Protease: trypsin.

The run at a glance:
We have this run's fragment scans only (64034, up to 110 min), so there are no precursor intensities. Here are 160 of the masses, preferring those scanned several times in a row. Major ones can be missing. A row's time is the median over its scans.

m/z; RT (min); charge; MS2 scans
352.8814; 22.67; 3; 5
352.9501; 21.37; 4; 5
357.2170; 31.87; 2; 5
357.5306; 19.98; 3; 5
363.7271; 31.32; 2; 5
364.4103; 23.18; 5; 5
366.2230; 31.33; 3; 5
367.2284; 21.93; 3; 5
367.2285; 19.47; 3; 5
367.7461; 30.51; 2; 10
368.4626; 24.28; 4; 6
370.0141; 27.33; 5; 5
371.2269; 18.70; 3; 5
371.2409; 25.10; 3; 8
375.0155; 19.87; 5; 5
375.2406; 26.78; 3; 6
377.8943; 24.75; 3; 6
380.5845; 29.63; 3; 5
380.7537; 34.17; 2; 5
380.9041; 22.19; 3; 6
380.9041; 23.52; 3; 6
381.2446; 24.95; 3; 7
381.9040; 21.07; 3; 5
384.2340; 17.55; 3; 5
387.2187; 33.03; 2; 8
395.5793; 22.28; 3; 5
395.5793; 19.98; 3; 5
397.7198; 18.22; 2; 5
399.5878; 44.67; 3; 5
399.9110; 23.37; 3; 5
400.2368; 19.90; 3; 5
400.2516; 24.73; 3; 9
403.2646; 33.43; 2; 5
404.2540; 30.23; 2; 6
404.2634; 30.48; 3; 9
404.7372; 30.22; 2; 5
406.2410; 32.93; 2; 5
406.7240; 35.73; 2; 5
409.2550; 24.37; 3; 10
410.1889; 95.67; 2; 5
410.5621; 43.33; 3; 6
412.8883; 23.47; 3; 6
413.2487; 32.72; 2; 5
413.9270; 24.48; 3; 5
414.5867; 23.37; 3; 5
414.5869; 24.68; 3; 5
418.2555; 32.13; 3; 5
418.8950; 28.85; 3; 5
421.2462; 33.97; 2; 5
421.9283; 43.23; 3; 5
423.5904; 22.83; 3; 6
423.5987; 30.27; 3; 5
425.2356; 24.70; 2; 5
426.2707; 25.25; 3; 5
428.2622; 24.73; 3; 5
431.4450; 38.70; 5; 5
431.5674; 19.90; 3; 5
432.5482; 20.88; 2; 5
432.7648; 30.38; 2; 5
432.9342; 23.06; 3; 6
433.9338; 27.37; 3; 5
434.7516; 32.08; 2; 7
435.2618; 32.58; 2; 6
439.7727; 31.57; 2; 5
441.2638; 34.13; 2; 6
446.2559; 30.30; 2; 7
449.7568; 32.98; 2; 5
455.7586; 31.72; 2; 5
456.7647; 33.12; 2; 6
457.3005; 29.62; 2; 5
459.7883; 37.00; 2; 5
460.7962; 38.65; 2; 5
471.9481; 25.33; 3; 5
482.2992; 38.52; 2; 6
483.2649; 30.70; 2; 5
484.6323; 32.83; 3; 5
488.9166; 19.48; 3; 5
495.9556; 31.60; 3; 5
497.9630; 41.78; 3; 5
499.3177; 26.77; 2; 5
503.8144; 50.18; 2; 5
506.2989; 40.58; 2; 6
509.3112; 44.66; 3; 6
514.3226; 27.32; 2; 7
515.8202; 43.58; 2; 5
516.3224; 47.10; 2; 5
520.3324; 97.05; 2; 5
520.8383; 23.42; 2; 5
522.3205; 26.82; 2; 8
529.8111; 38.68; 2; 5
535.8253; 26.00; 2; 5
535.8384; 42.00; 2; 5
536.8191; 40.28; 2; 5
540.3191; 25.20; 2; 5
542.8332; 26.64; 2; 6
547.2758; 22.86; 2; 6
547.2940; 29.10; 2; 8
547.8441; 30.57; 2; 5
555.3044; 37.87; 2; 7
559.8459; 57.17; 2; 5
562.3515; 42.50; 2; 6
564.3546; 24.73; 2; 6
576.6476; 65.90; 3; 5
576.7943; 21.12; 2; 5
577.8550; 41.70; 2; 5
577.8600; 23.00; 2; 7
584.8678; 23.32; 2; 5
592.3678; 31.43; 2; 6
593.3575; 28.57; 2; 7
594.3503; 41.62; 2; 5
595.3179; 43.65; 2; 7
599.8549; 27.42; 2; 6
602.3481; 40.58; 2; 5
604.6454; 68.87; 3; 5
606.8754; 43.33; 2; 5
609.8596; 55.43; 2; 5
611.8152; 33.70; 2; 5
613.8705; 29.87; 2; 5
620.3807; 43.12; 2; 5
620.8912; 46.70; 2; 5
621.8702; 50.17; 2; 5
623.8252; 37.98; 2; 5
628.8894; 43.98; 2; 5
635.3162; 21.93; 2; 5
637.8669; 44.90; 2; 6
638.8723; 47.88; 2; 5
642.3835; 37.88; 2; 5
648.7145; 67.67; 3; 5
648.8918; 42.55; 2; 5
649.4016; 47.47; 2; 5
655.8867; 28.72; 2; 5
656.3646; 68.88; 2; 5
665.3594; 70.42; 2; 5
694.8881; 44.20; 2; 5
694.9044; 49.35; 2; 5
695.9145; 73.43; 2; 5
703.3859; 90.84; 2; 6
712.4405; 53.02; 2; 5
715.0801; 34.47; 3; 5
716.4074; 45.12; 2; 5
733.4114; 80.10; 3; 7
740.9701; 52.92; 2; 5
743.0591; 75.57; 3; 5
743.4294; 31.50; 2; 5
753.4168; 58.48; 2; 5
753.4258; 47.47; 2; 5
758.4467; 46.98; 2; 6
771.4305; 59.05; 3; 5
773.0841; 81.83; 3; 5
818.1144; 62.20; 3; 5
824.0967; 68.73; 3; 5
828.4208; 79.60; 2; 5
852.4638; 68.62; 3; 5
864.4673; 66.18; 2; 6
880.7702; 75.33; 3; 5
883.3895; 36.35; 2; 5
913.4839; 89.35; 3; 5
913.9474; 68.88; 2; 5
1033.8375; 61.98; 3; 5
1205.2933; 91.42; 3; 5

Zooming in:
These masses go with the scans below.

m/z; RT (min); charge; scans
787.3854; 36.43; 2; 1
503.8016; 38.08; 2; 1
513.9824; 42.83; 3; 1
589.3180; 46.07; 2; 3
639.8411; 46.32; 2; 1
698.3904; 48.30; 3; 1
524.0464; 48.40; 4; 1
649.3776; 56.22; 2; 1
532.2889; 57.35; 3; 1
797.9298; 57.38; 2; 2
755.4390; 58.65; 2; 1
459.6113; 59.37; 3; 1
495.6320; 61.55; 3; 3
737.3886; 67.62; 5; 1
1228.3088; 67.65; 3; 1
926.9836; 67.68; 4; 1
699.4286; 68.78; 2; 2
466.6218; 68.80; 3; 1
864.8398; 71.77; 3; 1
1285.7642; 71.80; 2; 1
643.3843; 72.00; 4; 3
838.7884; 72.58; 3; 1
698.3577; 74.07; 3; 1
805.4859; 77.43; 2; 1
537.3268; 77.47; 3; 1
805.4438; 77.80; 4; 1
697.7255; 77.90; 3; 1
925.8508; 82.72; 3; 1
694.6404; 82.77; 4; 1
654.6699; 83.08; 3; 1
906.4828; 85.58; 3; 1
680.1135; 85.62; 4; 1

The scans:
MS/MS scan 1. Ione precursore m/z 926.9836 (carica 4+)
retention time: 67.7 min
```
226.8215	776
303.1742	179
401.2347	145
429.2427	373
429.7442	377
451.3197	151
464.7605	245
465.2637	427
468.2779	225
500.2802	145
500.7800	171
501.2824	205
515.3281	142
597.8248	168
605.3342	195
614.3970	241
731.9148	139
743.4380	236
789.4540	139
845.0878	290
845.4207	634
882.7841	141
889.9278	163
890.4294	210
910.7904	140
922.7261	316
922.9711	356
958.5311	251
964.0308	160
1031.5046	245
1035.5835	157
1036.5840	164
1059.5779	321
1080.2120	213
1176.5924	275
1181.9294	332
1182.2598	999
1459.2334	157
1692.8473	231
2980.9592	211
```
Shortlist:
* (tmtpro)-YHLAYANVK(tmtpro)EEPEAGDDITSQEVVLGAR with a sodium ion in place of a proton (+21.982 Da); the site is not settled [uncertain, 40%]
* other [uncertain, 60%]
Interpreted peaks:
- y3, 303.17
- b1, 468.28
- y5, 515.33
- b2, 605.33
- y6, 614.40
- y7, 743.44
- b4, 789.45
- b17 3+, 845.09
- b17 3+ iso1, 845.42
- b18 3+, 882.78
- y17 2+, 889.93
- y17 2+ iso1, 890.43
- parent-NH3 4+, 922.73
- parent-NH3 4+ iso1, 922.97
- y9, 958.53
- b11 2+, 964.03
- y10, 1059.58
- b25-H2O 2+, 1692.85

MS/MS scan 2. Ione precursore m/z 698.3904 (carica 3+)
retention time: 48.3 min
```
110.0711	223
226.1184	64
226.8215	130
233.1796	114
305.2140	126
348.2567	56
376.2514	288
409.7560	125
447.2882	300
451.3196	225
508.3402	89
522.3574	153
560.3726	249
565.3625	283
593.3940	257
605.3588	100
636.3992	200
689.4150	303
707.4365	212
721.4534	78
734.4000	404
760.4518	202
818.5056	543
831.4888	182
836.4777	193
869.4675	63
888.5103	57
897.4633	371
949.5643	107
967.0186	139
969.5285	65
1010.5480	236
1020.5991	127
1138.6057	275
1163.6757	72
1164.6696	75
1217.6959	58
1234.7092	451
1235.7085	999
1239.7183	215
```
Shortlist:
* (tmtpro)-SGGVEYIQHPQAAK(tmtpro) [secure, 99%]
Interpreted peaks:
- imm(H), 110.07
- tag ion, 305.21
- y5 2+, 409.76
- y1, 451.32
- y2, 522.36
- y3, 593.39
- b4, 605.36
- y4, 721.45
- b5, 734.40
- y5, 818.51
- a6, 869.47
- b6, 897.46
- b7, 1010.55
- b8, 1138.61
Probably co-isolated: (tmtpro)-AAIEAAGGK(tmtpro), 2+, precursor 698.43. Ions: b2 447.29, y2 508.34, b3 560.37, y3 565.36, y4 636.40, b4 689.42, y5 707.44, b5 760.45, b6 831.49, y6 836.48, b7 888.51, y7 949.56, y8 1020.60

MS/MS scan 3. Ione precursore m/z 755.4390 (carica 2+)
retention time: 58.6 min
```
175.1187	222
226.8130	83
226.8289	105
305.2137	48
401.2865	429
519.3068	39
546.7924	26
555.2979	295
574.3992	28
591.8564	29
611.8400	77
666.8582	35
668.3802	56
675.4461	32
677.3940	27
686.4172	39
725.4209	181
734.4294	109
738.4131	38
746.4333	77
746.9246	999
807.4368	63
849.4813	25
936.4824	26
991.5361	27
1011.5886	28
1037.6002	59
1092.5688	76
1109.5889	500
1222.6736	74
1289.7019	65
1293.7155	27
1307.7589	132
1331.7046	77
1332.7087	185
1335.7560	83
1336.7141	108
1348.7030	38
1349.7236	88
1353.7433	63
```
Shortlist:
* (tmtpro)-LREYQDIIR [secure, 99%]
Interpreted peaks:
- y1, 175.12
- tag ion, 305.21
- y3, 401.29
- y8 2+, 546.79
- b6 2+, 555.30
- b2, 574.40
- b7 2+, 611.84
- b8 2+, 668.38
- a3, 675.45
- b3-NH3, 686.42
- parent-H2O 2+, 746.43
- parent-NH3 2+, 746.92
- y6, 807.44
- b4-NH3, 849.48
- y7, 936.48
- y8, 1092.57
- b6, 1109.59
- b7, 1222.67
- a8, 1307.76
- b8, 1335.76

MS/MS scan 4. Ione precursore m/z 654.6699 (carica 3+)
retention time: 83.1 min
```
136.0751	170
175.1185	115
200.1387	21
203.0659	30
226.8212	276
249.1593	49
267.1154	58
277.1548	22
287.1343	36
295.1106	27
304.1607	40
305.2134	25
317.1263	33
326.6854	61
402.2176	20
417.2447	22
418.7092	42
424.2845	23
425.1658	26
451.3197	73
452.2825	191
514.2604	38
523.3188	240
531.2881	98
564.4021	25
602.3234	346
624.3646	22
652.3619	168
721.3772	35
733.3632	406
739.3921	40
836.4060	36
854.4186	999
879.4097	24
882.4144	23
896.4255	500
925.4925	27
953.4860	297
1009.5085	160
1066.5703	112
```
Shortlist:
* (tmtpro)-FAESDVLYMANIER [secure, 99%]
Interpreted peaks:
- imm(Y), 136.08
- y1, 175.12
- int SD, 203.07
- int LY-CO, 249.16
- int YM-CO, 267.12
- int LY, 277.15
- y2-NH3, 287.13
- int YM, 295.11
- y2, 304.16
- tag ion, 305.21
- int MAN, 317.13
- y3, 417.24
- a1, 424.28
- b1, 452.28
- y4-NH3, 514.26
- b2, 523.32
- y4, 531.29
- y5, 602.32
- a3, 624.36
- b3, 652.36
- b4-H2O, 721.38
- y6, 733.36
- b4, 739.39
- b5-H2O, 836.41
- b5, 854.42
- y7, 896.43
- a6, 925.49
- b6, 953.49
- y8, 1009.51
- b7, 1066.57

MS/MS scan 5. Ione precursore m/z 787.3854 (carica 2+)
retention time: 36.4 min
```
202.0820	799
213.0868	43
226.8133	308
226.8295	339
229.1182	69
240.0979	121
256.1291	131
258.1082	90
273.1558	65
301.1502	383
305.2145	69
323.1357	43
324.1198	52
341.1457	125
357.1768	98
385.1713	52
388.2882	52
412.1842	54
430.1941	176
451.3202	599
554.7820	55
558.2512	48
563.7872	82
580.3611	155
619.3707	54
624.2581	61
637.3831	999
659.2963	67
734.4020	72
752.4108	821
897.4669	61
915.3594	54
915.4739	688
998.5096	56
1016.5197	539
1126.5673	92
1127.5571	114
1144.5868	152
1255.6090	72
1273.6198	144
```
Shortlist:
* SNVEQTYDGEK(tmtpro) [secure, 99%]
Interpreted peaks:
- b2, 202.08
- int VE, 229.12
- int EQ-H2O, 240.10
- int EQ, 258.11
- a3, 273.16
- b3, 301.15
- tag ion, 305.21
- int VEQ, 357.18
- b4-H2O, 412.18
- b4, 430.19
- y1, 451.32
- b5, 558.25
- y7-H2O 2+, 563.79
- y2, 580.36
- y3-H2O, 619.37
- y3, 637.38
- b6, 659.30
- y4-H2O, 734.40
- y4, 752.41
- y5-H2O, 897.47
- y5, 915.47
- y6-H2O, 998.51
- y6, 1016.52
- y7-H2O, 1126.57
- y7-NH3, 1127.56
- y7, 1144.59
- y8-H2O, 1255.61
- y8, 1273.62

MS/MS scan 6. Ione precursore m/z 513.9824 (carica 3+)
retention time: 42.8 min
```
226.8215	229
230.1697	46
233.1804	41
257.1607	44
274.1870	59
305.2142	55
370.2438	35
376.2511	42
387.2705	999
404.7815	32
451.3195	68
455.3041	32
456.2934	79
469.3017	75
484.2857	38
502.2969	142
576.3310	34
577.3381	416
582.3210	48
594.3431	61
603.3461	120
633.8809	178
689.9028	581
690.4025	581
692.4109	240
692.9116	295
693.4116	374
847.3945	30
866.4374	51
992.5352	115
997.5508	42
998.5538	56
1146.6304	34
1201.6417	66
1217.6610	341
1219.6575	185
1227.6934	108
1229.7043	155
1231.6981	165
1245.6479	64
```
Shortlist:
* (tmtpro)-AK(tmtpro)ETN(deam)LVR [secure, 99%]
Interpreted peaks:
- y2-NH3, 257.16
- y2, 274.19
- tag ion, 305.21
- y3-NH3, 370.24
- b1, 376.25
- y3, 387.27
- b2 2+, 404.78
- b3 2+, 469.30
- y4-H2O, 484.29
- y4, 502.30
- b5 2+, 577.34
- y5, 603.35
- b6 2+, 633.88

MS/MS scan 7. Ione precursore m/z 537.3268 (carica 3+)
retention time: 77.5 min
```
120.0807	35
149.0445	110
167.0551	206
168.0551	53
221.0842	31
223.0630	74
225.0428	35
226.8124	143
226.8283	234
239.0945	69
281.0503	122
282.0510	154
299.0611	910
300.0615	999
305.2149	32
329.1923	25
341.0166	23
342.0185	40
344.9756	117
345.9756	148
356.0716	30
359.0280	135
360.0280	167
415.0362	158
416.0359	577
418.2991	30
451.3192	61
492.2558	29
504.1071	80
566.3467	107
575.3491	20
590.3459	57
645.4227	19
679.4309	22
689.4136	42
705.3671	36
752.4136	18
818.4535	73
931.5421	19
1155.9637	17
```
Shortlist:
* (tmtpro)-LN(deam)GVELLDK(tmtpro) [probable, 90%]
Interpreted peaks:
- tag ion, 305.21
- b1, 418.30
- y1, 451.32
- y2, 566.35
- b3, 590.35
- y3, 679.43
- b4, 689.41
- b5, 818.45
- b6, 931.54

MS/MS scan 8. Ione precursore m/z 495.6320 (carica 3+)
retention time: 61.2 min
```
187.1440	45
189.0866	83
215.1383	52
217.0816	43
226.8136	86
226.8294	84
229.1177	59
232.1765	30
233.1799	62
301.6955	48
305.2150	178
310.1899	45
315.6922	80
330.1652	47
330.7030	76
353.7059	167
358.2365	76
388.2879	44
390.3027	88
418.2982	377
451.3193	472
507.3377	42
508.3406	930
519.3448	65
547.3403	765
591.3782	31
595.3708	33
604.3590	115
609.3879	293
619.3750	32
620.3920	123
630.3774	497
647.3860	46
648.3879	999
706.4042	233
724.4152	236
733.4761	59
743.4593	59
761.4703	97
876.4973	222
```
Shortlist:
* (tmtpro)-LETLDTGK(tmtpro) [secure, 99%]
Interpreted peaks:
- int TL-CO, 187.14
- int DT-CO, 189.09
- int TL, 215.14
- int DT, 217.08
- int LD, 229.12
- tag ion, 305.22
- int TLD, 330.17
- y4-H2O 2+, 353.71
- a1, 390.30
- b1, 418.30
- y1, 451.32
- y2, 508.34
- a2, 519.34
- b2, 547.34
- y3-H2O, 591.38
- y3, 609.39
- a3, 620.39
- b3-H2O, 630.38
- b3, 648.39
- y4-H2O, 706.40
- y4, 724.42
- a4, 733.48
- b4-H2O, 743.46
- b4, 761.47
- b5, 876.50

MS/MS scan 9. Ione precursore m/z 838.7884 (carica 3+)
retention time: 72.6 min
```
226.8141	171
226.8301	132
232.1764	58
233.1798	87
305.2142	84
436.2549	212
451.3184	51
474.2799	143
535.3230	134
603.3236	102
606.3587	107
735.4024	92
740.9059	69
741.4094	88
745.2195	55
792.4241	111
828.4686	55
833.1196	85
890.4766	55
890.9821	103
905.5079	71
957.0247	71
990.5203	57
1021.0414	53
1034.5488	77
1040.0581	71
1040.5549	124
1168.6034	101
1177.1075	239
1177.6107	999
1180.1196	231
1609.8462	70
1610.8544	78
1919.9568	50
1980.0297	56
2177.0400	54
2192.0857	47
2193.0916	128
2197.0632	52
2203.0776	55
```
Shortlist:
* (tmtpro)-MVAEGIETSK(tmtpro)QEEWLR [secure, 99%]
Interpreted peaks:
- tag ion, 305.21
- b1, 436.25
- y3, 474.28
- b2, 535.32
- y4, 603.32
- b3, 606.36
- b4, 735.40
- y9 2+, 740.91
- y9 2+ iso1, 741.41
- b5, 792.42
- parent-NH3 3+, 833.12
- y12 2+, 890.48
- y12 2+ iso1, 890.98
- b6, 905.51
- y14 2+, 990.52
- b13 2+, 1021.04
- b7, 1034.55
- y15 2+, 1040.06
- y15 2+ iso1, 1040.55
- y10, 1609.85
- y10 iso1, 1610.85
- y14, 1980.03

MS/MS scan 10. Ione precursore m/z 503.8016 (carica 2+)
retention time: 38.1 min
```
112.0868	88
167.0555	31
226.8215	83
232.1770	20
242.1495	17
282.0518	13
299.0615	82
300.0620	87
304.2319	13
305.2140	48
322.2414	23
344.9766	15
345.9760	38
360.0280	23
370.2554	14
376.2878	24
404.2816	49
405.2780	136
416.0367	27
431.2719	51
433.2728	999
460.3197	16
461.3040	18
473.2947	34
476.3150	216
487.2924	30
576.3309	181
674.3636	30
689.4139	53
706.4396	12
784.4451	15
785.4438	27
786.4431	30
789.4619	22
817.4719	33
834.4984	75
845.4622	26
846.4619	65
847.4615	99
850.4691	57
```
Shortlist: no confident match

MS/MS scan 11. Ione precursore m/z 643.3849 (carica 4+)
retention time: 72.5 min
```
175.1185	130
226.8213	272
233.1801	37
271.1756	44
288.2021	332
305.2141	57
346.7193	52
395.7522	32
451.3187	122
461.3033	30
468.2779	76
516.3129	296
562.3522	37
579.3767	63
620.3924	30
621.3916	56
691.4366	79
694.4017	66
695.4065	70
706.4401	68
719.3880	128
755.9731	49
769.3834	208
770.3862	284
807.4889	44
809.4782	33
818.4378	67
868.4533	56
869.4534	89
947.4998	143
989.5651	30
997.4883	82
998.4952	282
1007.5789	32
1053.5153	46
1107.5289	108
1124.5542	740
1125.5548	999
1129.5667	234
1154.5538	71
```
Shortlist:
* (tmtpro)-VGEEVEIVGIK(tmtpro)ETQK(tmtpro) [probable, 90%]
Interpreted peaks:
- tag ion, 305.21
- y1, 451.32
- b2, 461.30
- a3, 562.35
- y2, 579.38
- y5 2+, 621.39
- y7 2+, 706.44
- b4, 719.39
- y8 2+, 755.97
- b6, 947.50
Probably co-isolated: (tmtpro)-YWDVELR, 2+, precursor 642.85. Ions: y1 175.12, y2 288.20, y4 516.31, b3 769.38, b4 868.45, b5 997.49

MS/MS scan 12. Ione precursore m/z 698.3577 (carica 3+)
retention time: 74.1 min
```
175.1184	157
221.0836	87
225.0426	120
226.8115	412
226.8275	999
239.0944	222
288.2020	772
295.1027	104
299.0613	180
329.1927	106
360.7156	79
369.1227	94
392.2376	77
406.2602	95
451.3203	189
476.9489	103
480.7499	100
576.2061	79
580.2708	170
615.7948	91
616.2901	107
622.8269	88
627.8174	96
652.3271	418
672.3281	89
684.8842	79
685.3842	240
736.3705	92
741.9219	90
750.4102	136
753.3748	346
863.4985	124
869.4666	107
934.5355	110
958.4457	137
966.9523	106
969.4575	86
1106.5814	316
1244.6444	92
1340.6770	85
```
Shortlist:
* (tmtpro)-TMN(deam)TPHGDAITVFDLR [secure, 98%]
Interpreted peaks:
- y1, 175.12
- y2, 288.20
- b1, 406.26
- b8 2+, 580.27
- b9 2+, 615.79
- b3, 652.33
- b10 2+, 672.33
- y6, 750.41
- b4, 753.37
- y7, 863.50
- y8, 934.54
- y10, 1106.58

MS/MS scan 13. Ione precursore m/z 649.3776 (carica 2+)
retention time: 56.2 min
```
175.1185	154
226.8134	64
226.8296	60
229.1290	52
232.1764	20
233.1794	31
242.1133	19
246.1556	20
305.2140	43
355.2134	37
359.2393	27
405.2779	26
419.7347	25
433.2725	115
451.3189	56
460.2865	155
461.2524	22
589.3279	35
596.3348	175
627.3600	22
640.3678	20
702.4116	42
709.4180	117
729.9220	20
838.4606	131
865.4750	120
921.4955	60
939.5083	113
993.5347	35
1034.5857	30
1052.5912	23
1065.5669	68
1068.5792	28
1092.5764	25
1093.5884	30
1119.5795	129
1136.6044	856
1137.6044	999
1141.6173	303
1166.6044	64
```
Shortlist:
* (tmtpro)-QYIETIAR [secure, 99%]
Interpreted peaks:
- y1, 175.12
- y2-NH3, 229.13
- y2, 246.16
- tag ion, 305.21
- y3, 359.24
- a1, 405.28
- b1, 433.27
- y4, 460.29
- y5, 589.33
- b2, 596.33
- parent-H2O 2+, 640.37
- y6, 702.41
- b3, 709.42
- b4, 838.46
- y7, 865.48
- b5-H2O, 921.50
- b5, 939.51
- b6-H2O, 1034.59
- b6, 1052.59

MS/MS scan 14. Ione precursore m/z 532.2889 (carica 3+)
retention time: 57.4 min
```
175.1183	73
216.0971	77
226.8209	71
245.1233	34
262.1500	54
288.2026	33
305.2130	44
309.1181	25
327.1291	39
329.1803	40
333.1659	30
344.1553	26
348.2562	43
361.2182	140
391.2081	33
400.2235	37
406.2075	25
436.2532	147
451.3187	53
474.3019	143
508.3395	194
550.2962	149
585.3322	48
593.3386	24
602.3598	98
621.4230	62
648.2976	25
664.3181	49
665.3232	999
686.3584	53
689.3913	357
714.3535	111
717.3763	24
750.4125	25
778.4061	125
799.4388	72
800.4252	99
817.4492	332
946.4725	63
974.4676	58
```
Shortlist:
* (tmtpro)-MNDIQSQIVSR [secure, 99%]
Interpreted peaks:
- y1, 175.12
- int QS, 216.10
- y2-NH3, 245.12
- y2, 262.15
- tag ion, 305.21
- int IQS, 329.18
- int QSQ, 344.16
- y3, 361.22
- y7-H2O 2+, 400.22
- b1, 436.25
- y4, 474.30
- b2, 550.30
- y5-NH3, 585.33
- y5, 602.36
- b3-NH3, 648.30
- b3, 665.32
- y6, 689.39
- a4, 750.41
- b4, 778.41
- y7-H2O, 799.44
- y7-NH3, 800.43
- y7, 817.45

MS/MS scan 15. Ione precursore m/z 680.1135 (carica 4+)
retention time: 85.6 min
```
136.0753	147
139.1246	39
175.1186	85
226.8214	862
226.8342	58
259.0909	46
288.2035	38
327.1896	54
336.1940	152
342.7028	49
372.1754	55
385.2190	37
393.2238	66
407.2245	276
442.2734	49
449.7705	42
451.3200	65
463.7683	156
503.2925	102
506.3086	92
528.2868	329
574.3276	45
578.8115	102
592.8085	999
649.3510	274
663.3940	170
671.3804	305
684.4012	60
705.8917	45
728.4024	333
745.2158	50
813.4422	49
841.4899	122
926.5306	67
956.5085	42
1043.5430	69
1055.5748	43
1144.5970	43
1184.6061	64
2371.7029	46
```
Shortlist:
* (tmtpro)-HLEEIEEILYTSDLGPATVQR [secure, 99%]
Interpreted peaks:
- imm(Y), 136.08
- y1, 175.12
- int EE, 259.09
- y6-H2O 2+, 327.19
- y6 2+, 336.19
- b3 2+, 342.70
- int LEE, 372.18
- y3-NH3, 385.22
- b4 2+, 407.22
- b1, 442.27
- b5 2+, 463.77
- y4, 503.29
- b6 2+, 528.29
- y5, 574.33
- b7 2+, 592.81
- b8 2+, 649.35
- y6, 671.38
- b3, 684.40
- b9 2+, 705.89
- y7, 728.40
- b4, 813.44
- y8, 841.49
- b5, 926.53
- y9, 956.51
- y10, 1043.54
- b6, 1055.57
- y11, 1144.60
- b7, 1184.61

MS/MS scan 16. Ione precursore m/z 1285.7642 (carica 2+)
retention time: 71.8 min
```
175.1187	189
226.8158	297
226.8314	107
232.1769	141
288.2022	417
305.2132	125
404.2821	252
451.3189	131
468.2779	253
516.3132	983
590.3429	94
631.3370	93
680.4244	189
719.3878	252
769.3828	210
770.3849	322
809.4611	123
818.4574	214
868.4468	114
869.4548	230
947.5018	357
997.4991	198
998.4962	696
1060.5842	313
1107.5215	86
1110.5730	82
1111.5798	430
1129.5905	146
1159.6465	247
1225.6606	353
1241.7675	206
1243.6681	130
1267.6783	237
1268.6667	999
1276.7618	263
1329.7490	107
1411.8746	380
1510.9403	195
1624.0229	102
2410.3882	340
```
The same neutral mass as scan 11, at another charge. Recurring here: scan 11's b4, b6 and y1.
Shortlist:
* (tmtpro)-VGEEVEIVGIK(tmtpro)ETQK(tmtpro) [secure, 99%]
Interpreted peaks:
- tag ion, 305.21
- b1, 404.28
- y1, 451.32
- b3, 590.34
- y3, 680.42
- b4, 719.39
- y4, 809.46
- b5, 818.46
- b6, 947.50
- b7, 1060.58
- b8, 1159.65
- y5, 1241.77
- parent-H2O 2+, 1276.76
- b10, 1329.75
- y7, 1411.87
- y8, 1510.94
- y9, 1624.02

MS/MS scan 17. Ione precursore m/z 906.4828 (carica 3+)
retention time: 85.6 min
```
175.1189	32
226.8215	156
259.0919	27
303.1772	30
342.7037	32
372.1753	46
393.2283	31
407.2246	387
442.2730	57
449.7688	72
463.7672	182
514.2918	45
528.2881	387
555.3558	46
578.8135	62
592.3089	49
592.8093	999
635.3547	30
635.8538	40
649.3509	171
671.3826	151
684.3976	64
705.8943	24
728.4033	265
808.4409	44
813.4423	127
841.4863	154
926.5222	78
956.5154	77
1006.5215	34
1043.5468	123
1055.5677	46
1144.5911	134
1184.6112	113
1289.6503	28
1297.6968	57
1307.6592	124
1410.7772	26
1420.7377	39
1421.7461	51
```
Same neutral mass as scan 15, in a different charge state and at about the same time. The peaks in common include scan 15's b9 2+, y1, y6, y7, y8, y9, y10 and y11.
Shortlist:
* (tmtpro)-HLEEIEEILYTSDLGPATVQR [secure, 99%]
Interpreted peaks:
- y1, 175.12
- int EE, 259.09
- y2, 303.18
- b3 2+, 342.70
- int LEE, 372.18
- b4 2+, 407.22
- b1, 442.27
- b5 2+, 463.77
- b6 2+, 528.29
- b2, 555.36
- b7 2+, 592.81
- b8 2+, 649.35
- y6, 671.38
- b3, 684.40
- b9 2+, 705.89
- y7, 728.40
- b4, 813.44
- y8, 841.49
- b5, 926.52
- y9, 956.52
- y10, 1043.55
- b6, 1055.57
- y11, 1144.59
- b7, 1184.61
- y12-H2O, 1289.65
- b8, 1297.70
- y12, 1307.66
- b9, 1410.78
- y13, 1420.74
- y13 iso1, 1421.75

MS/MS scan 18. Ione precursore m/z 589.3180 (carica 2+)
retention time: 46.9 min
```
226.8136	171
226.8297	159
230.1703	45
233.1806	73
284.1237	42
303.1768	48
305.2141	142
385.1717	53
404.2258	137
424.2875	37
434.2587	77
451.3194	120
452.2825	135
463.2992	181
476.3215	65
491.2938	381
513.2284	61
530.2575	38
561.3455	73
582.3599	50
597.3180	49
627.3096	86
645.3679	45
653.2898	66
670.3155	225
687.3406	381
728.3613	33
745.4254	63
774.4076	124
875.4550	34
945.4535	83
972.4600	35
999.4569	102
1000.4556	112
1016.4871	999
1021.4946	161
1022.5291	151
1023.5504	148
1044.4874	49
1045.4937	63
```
Shortlist:
* (tmtpro)-WPGETQR [probable, 95%]
Interpreted peaks:
- int PGE, 284.12
- y2, 303.18
- tag ion, 305.21
- int PGET, 385.17
- y3, 404.23
- a1, 463.30
- b1, 491.29
- int PGETQ, 513.23
- b3, 645.37
- y6-NH3, 670.32
- y6, 687.34
- b4, 774.41
- b5, 875.46

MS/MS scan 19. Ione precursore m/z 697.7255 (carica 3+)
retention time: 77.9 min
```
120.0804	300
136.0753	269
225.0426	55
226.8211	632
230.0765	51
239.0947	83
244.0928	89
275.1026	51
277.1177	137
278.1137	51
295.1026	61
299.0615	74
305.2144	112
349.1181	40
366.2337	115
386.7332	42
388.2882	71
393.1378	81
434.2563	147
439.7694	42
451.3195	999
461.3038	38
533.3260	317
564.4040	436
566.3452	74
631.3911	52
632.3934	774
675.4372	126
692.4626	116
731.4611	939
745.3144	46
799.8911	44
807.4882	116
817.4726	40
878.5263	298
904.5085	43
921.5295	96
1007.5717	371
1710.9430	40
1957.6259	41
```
Shortlist:
* (tmtpro)-EVVVFEYNDQLK(tmtpro) [secure, 99%]
Interpreted peaks:
- imm(F), 120.08
- imm(Y), 136.08
- int ND, 230.08
- int DQ, 244.09
- int FE, 277.12
- int YN, 278.11
- tag ion, 305.21
- int YND, 393.14
- b1, 434.26
- y1, 451.32
- b2, 533.33
- y2, 564.40
- b3, 632.39
- y3-NH3, 675.44
- y3, 692.46
- b4, 731.46
- y4, 807.49
- b5, 878.53
- y5-NH3, 904.51
- y5, 921.53
- b6, 1007.57

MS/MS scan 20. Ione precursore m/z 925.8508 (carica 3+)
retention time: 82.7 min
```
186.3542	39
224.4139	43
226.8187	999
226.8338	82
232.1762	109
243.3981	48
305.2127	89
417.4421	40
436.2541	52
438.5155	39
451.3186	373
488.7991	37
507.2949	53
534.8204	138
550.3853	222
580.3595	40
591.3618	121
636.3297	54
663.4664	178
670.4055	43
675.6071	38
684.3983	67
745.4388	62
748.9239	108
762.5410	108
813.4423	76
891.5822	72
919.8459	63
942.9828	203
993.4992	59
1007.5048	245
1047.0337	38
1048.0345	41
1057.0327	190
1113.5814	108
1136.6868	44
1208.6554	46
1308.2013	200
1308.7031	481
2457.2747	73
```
Shortlist:
* (tmtpro)-MAEK(tmtpro)IWEEGSDEVLVK(tmtpro) [secure, 99%]
Interpreted peaks:
- tag ion, 305.21
- b1, 436.25
- y1, 451.32
- b2, 507.29
- b4 2+, 534.82
- y2, 550.39
- b5 2+, 591.36
- b3, 636.33
- y3, 663.47
- b6 2+, 684.40
- b7 2+, 748.92
- y4, 762.54
- b8 2+, 813.44
- y5, 891.58
- parent-H2O 3+, 919.85
- b11 2+, 942.98
- b12 2+, 1007.50
- b13-H2O 2+, 1048.03
- b13 2+, 1057.03
- b14 2+, 1113.58

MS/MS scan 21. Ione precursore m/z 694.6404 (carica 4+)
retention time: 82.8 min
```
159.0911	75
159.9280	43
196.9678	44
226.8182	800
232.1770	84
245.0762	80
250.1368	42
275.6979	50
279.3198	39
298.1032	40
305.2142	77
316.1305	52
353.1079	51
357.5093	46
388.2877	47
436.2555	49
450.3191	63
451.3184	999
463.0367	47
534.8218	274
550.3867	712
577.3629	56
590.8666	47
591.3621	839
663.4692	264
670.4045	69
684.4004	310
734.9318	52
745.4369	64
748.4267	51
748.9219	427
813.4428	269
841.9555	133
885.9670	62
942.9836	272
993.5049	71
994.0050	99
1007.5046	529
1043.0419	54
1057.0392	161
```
The same neutral mass as scan 20, in a different charge state and at about the same time. Shared peaks include scan 20's b7 2+, b8 2+, b11 2+, b12 2+, b13 2+, y1, y2 and y3.
Shortlist:
* (tmtpro)-MAEK(tmtpro)IWEEGSDEVLVK(tmtpro) [secure, 99%]
Interpreted peaks:
- imm(W), 159.09
- int DE, 245.08
- y2 2+, 275.70
- tag ion, 305.21
- int WE, 316.13
- b1, 436.26
- y1, 451.32
- b4 2+, 534.82
- y2, 550.39
- b5 2+, 591.36
- y3, 663.47
- b6 2+, 684.40
- b7 2+, 748.92
- b8 2+, 813.44
- b9 2+, 841.96
- b11 2+, 942.98
- b12 2+, 1007.50
- b13 2+, 1057.04

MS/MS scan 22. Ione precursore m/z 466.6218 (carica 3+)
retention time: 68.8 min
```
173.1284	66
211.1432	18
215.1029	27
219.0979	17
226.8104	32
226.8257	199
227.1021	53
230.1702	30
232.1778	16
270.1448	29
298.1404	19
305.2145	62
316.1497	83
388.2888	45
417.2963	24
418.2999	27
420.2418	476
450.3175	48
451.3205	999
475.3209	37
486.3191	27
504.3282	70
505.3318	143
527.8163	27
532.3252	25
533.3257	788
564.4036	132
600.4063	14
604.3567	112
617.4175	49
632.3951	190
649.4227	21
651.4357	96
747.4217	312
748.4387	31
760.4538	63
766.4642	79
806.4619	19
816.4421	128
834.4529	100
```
Shortlist:
* (tmtpro)-DLVDSLK(tmtpro) [secure, 99%]
Interpreted peaks:
- int VD, 215.10
- int DSL-H2O, 298.14
- tag ion, 305.21
- int DSL, 316.15
- b1, 420.24
- y1, 451.32
- a2, 505.33
- b2, 533.33
- y2, 564.40
- b3, 632.40
- y3, 651.44
- b4, 747.42
- y4, 766.46
- a5, 806.46
- b5-H2O, 816.44
- b5, 834.45

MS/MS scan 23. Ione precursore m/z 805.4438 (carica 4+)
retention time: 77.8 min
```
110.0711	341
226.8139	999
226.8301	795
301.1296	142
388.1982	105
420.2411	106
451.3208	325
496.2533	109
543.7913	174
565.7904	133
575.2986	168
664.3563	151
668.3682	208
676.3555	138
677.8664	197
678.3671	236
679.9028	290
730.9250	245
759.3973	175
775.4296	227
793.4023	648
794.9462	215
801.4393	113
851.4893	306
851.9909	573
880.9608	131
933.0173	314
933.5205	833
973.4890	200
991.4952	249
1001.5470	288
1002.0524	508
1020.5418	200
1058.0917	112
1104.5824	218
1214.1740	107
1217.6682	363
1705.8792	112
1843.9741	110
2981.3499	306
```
Shortlist:
* (tmtpro)-NSGTEPTIIHYLETPPTRDELVK(tmtpro) [probable, 90%]
Interpreted peaks:
- imm(H), 110.07
- int HY, 301.13
- y1, 451.32
- b4, 664.36
- b10 2+, 677.87
- b10 2+ iso1, 678.37
- y9 2+, 679.90
- b11 2+, 759.40
- b5, 793.40
- y11 2+, 794.95
- y12 2+, 851.49
- y12 2+ iso1, 851.99
- y13 2+, 933.02
- b7-H2O, 973.49
- b7, 991.50
- y14 2+, 1001.55
- y14 2+ iso1, 1002.05
- y15 2+, 1058.09
- b8, 1104.58
- b9, 1217.67

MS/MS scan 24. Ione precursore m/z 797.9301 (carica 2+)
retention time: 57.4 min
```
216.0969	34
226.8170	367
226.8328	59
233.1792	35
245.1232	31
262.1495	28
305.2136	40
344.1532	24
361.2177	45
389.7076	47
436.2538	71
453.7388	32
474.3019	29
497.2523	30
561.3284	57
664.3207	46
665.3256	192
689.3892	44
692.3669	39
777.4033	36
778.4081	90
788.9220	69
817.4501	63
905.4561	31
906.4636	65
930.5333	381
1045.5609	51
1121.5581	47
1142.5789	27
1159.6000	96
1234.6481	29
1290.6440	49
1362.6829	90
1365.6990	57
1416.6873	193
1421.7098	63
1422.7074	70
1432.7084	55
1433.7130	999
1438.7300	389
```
Same neutral mass as scan 14, at another charge and at about the same time. The peaks in common include that scan's b1, b3, b4, y2, y3, y4, y6 and y7.
Shortlist:
* (tmtpro)-MNDIQSQIVSR [secure, 99%]
Interpreted peaks:
- y2-NH3, 245.12
- y2, 262.15
- tag ion, 305.21
- int QSQ, 344.15
- y3, 361.22
- b1, 436.25
- y4, 474.30
- b3, 665.33
- y6, 689.39
- b4, 778.41
- parent-H2O 2+, 788.92
- y7, 817.45
- b5, 906.46
- y8, 930.53
- y9, 1045.56
- b7, 1121.56
- y10-NH3, 1142.58
- y10, 1159.60
- b8, 1234.65

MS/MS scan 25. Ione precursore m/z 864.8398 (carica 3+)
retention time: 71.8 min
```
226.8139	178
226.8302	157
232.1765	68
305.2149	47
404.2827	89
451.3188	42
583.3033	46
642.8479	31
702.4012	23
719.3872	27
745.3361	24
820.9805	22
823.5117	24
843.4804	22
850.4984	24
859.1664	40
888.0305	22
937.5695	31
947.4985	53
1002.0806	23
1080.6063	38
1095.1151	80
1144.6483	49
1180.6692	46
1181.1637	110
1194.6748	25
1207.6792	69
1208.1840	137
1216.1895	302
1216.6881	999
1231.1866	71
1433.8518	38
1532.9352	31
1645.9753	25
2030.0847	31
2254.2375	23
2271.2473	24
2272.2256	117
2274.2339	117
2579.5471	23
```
Relative to scan 16, the neutral mass is about 21.98 Da heavier. The peaks in common include scan 16's b1, b4, b6 and y1. Moved by the same mass: scan 16's y7 to 1433.85, y8 to 1532.94.
Shortlist:
* (tmtpro)-VGEEVEIVGIK(tmtpro)ETQK(tmtpro), carrying a sodium ion in place of a proton (+21.982 Da) at an undetermined site [probable, 90%]
Interpreted peaks:
- tag ion, 305.21
- b1, 404.28
- y1, 451.32
- b4, 719.39
- y9 2+, 823.51
- parent-NH3 3+, 859.17
- y10 2+, 888.03
- y11 2+, 937.57
- b6, 947.50
- y12 2+, 1002.08
- y14 2+, 1095.12
- b9, 1216.69
- y7, 1433.85
- y8, 1532.94

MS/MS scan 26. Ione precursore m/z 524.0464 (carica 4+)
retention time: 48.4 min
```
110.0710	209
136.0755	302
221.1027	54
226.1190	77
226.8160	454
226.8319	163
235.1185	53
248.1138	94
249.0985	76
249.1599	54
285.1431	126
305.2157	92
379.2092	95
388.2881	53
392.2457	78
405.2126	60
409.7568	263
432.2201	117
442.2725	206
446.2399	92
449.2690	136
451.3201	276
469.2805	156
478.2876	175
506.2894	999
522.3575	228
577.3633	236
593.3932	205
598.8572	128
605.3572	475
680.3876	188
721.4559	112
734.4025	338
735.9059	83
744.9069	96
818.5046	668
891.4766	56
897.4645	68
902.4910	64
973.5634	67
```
The same neutral mass as scan 2, in a different charge state and at about the same time. Recurring here: scan 2's b5, b6, y1, y2, y3, y4, y5 and y5 2+.
Shortlist:
* (tmtpro)-SGGVEYIQHPQAAK(tmtpro) [secure, 99%]
Interpreted peaks:
- imm(H), 110.07
- imm(Y), 136.08
- int PQ, 226.12
- int HP, 235.12
- tag ion, 305.22
- int IQH, 379.21
- b1, 392.25
- int YIQ, 405.21
- y5 2+, 409.76
- b2, 449.27
- y1, 451.32
- y6 2+, 478.29
- b3, 506.29
- y2, 522.36
- a4, 577.36
- y3, 593.39
- y8 2+, 598.86
- b4, 605.36
- y9 2+, 680.39
- y4, 721.46
- b5, 734.40
- y10-H2O 2+, 735.91
- y10 2+, 744.91
- y5, 818.50
- b6, 897.46

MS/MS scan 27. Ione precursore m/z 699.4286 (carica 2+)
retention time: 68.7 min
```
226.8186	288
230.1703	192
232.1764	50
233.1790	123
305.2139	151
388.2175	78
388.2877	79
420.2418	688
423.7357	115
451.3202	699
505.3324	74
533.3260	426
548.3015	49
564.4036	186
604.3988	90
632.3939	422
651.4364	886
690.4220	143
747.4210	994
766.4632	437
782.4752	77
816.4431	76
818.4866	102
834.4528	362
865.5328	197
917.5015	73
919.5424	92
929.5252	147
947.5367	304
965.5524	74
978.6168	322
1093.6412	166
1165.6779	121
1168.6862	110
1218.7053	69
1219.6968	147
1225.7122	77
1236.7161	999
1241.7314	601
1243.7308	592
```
The same neutral mass as scan 22, in a different charge state and at about the same time. The peaks in common include that scan's b2, b3, b4, b5, y1, y2, y3 and y4.
Shortlist:
* (tmtpro)-DLVDSLK(tmtpro) [secure, 99%]
Interpreted peaks:
- tag ion, 305.21
- b1, 420.24
- y1, 451.32
- a2, 505.33
- b2, 533.33
- y2, 564.40
- a3, 604.40
- b3, 632.39
- y3, 651.44
- parent-H2O 2+, 690.42
- b4, 747.42
- y4, 766.46
- b5-H2O, 816.44
- b5, 834.45
- y5, 865.53
- a6, 919.54
- b6-H2O, 929.53
- b6, 947.54
- y6, 978.62

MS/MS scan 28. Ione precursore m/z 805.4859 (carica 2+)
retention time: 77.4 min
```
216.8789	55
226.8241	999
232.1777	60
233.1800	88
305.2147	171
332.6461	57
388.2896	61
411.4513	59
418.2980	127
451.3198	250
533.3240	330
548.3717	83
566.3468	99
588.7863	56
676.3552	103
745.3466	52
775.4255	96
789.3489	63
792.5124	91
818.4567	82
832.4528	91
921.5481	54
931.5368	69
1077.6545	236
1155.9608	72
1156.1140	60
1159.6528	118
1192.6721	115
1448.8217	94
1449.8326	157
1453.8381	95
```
The same neutral mass as scan 7, in a different charge state and at about the same time. Shared peaks include scan 7's b1, b5, b6, y1 and y2.
Shortlist:
* (tmtpro)-LN(deam)GVELLDK(tmtpro) [secure, 99%]
Interpreted peaks:
- tag ion, 305.21
- b1, 418.30
- y1, 451.32
- b2, 533.32
- y2, 566.35
- y4, 792.51
- b5, 818.46
- y5, 921.55
- b6, 931.54
- y7, 1077.65
- b8, 1159.65
- y8, 1192.67

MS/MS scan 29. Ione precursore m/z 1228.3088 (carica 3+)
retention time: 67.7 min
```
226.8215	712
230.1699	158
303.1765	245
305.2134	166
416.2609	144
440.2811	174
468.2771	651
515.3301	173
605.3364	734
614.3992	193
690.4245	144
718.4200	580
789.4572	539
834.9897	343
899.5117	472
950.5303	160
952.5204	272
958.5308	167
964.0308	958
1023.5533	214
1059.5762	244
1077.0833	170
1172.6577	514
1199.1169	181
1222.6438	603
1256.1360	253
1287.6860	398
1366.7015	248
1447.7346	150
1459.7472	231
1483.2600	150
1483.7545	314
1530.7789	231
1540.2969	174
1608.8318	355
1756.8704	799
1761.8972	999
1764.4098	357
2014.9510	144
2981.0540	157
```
Shortlist:
* (tmtpro)-YHLAYANVK(tmtpro)EEPEAGDDITSQEVVLGAR [secure, 99%]
Interpreted peaks:
- y3, 303.18
- tag ion, 305.21
- y4, 416.26
- a1, 440.28
- b1, 468.28
- y5, 515.33
- b2, 605.34
- y6, 614.40
- a3, 690.42
- b3, 718.42
- b4, 789.46
- b9 2+, 834.99
- b10 2+, 899.51
- b5, 952.52
- y9, 958.53
- b11 2+, 964.03
- b6, 1023.55
- y10, 1059.58
- b13 2+, 1077.08
- y11, 1172.66
- parent-NH3 3+, 1222.64
- b17 2+, 1256.14
- y12, 1287.69
- y24 2+, 1447.73
- y14, 1459.75
- y25 2+, 1483.26
- y25 2+ iso1, 1483.75
- y15, 1530.78
- y17, 1756.87
- y19, 2014.95

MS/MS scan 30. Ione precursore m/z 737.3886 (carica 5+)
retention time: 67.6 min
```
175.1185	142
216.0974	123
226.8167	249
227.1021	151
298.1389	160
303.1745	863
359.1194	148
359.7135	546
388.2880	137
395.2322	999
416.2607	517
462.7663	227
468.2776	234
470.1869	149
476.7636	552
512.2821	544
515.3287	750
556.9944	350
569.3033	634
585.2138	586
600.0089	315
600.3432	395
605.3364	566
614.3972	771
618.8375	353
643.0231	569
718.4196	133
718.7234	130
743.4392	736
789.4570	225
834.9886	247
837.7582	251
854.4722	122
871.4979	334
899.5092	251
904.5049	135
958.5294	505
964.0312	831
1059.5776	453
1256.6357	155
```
Same neutral mass as scan 29, at another charge and at about the same time. The peaks in common include scan 29's b10 2+, b11 2+, y3, y4, y5, y6, y9 and y10.
Shortlist:
* (tmtpro)-YHLAYANVK(tmtpro)EEPEAGDDITSQEVVLGAR [secure, 99%]
Interpreted peaks:
- y1, 175.12
- int SQ, 216.10
- int EP, 227.10
- int PEA, 298.14
- y3, 303.17
- int AGDD, 359.12
- b3 2+, 359.71
- b4 2+, 395.23
- y4, 416.26
- b1, 468.28
- int PEAGD, 470.19
- b5 2+, 476.76
- b6 2+, 512.28
- y5, 515.33
- b9 3+, 556.99
- b7 2+, 569.30
- int PEAGDD, 585.21
- b10 3+, 600.01
- b10 3+ iso1, 600.34
- b2, 605.34
- y6, 614.40
- b8 2+, 618.84
- b11 3+, 643.02
- b3, 718.42
- y7, 743.44
- b4, 789.46
- b9 2+, 834.99
- b17 3+, 837.76
- y8-NH3, 854.47
- y8, 871.50
- b10 2+, 899.51
- y9, 958.53
- b11 2+, 964.03
- y10, 1059.58

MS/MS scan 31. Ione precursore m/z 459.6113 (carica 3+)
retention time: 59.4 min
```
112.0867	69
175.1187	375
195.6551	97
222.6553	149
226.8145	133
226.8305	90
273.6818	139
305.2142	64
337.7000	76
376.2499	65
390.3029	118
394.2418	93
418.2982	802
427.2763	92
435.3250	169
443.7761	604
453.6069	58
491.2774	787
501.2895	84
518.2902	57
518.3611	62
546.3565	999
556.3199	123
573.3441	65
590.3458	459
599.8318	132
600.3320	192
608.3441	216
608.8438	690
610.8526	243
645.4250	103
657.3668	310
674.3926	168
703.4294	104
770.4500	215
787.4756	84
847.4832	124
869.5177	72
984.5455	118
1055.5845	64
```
Shortlist:
* (tmtpro)-ADVLTELRR [secure, 99%]
Interpreted peaks:
- imm(R-NH3), 112.09
- y1, 175.12
- y3 2+, 222.66
- tag ion, 305.21
- y5 2+, 337.70
- b1, 376.25
- y6 2+, 394.24
- y3-NH3, 427.28
- y7 2+, 443.78
- parent-H2O 3+, 453.61
- b2, 491.28
- y8 2+, 501.29
- y4-NH3, 556.32
- y4, 573.34
- b3, 590.35
- y5-NH3, 657.37
- y5, 674.39
- b4, 703.43
- y6-NH3, 770.45
- y6, 787.48
- y7-NH3, 869.52
- y8-NH3, 984.55

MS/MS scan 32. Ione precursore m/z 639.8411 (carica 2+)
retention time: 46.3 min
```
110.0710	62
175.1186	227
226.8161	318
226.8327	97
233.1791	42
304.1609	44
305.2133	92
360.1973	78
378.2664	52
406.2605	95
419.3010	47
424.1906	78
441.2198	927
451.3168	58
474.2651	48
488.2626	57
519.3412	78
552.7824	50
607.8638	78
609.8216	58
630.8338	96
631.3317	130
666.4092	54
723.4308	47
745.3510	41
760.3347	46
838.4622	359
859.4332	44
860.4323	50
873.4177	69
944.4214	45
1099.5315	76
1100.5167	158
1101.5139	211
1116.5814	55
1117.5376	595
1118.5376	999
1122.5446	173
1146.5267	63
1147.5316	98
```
Shortlist:
* (tmtpro)-TLFGDHER [secure, 99%]
Interpreted peaks:
- imm(H), 110.07
- y1, 175.12
- y2, 304.16
- tag ion, 305.21
- a1, 378.27
- b1, 406.26
- y3-NH3, 424.19
- y3, 441.22
- b6 2+, 488.26
- b2, 519.34
- b7 2+, 552.78
- parent-H2O 2+, 630.83
- parent-NH3 2+, 631.33
- b3, 666.41
- b4, 723.43
- y6, 760.33
- b5, 838.46
- y7, 873.42

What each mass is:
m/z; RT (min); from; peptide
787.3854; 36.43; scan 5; SNVEQTYDGEK(tmtpro)
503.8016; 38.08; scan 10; not assigned
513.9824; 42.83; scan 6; (tmtpro)-AK(tmtpro)ETN(deam)LVR
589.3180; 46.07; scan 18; (tmtpro)-WPGETQR
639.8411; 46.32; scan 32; (tmtpro)-TLFGDHER
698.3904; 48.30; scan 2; (tmtpro)-SGGVEYIQHPQAAK(tmtpro)
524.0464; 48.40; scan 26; (tmtpro)-SGGVEYIQHPQAAK(tmtpro)
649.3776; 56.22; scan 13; (tmtpro)-QYIETIAR
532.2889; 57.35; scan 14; (tmtpro)-MNDIQSQIVSR
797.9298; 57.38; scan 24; (tmtpro)-MNDIQSQIVSR
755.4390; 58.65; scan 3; (tmtpro)-LREYQDIIR
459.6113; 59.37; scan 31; (tmtpro)-ADVLTELRR
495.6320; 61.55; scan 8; (tmtpro)-LETLDTGK(tmtpro)
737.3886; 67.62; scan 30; (tmtpro)-YHLAYANVK(tmtpro)EEPEAGDDITSQEVVLGAR
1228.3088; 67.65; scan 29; (tmtpro)-YHLAYANVK(tmtpro)EEPEAGDDITSQEVVLGAR
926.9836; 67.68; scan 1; (tmtpro)-YHLAYANVK(tmtpro)EEPEAGDDITSQEVVLGAR plus a sodium ion in place of a proton (+21.982 Da), site not determined (only a guess)
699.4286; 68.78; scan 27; (tmtpro)-DLVDSLK(tmtpro)
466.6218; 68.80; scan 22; (tmtpro)-DLVDSLK(tmtpro)
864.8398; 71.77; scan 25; (tmtpro)-VGEEVEIVGIK(tmtpro)ETQK(tmtpro) and a sodium ion in place of a proton (+21.982 Da), position not fixed by the fragments
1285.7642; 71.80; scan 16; (tmtpro)-VGEEVEIVGIK(tmtpro)ETQK(tmtpro)
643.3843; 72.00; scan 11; (tmtpro)-VGEEVEIVGIK(tmtpro)ETQK(tmtpro)
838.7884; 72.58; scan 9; (tmtpro)-MVAEGIETSK(tmtpro)QEEWLR
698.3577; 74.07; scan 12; (tmtpro)-TMN(deam)TPHGDAITVFDLR
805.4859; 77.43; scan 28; (tmtpro)-LN(deam)GVELLDK(tmtpro)
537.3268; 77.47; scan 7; (tmtpro)-LN(deam)GVELLDK(tmtpro)
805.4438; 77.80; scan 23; (tmtpro)-NSGTEPTIIHYLETPPTRDELVK(tmtpro)
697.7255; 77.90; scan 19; (tmtpro)-EVVVFEYNDQLK(tmtpro)
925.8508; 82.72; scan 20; (tmtpro)-MAEK(tmtpro)IWEEGSDEVLVK(tmtpro)
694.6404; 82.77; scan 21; (tmtpro)-MAEK(tmtpro)IWEEGSDEVLVK(tmtpro)
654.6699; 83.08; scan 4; (tmtpro)-FAESDVLYMANIER
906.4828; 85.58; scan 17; (tmtpro)-HLEEIEEILYTSDLGPATVQR
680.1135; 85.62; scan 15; (tmtpro)-HLEEIEEILYTSDLGPATVQR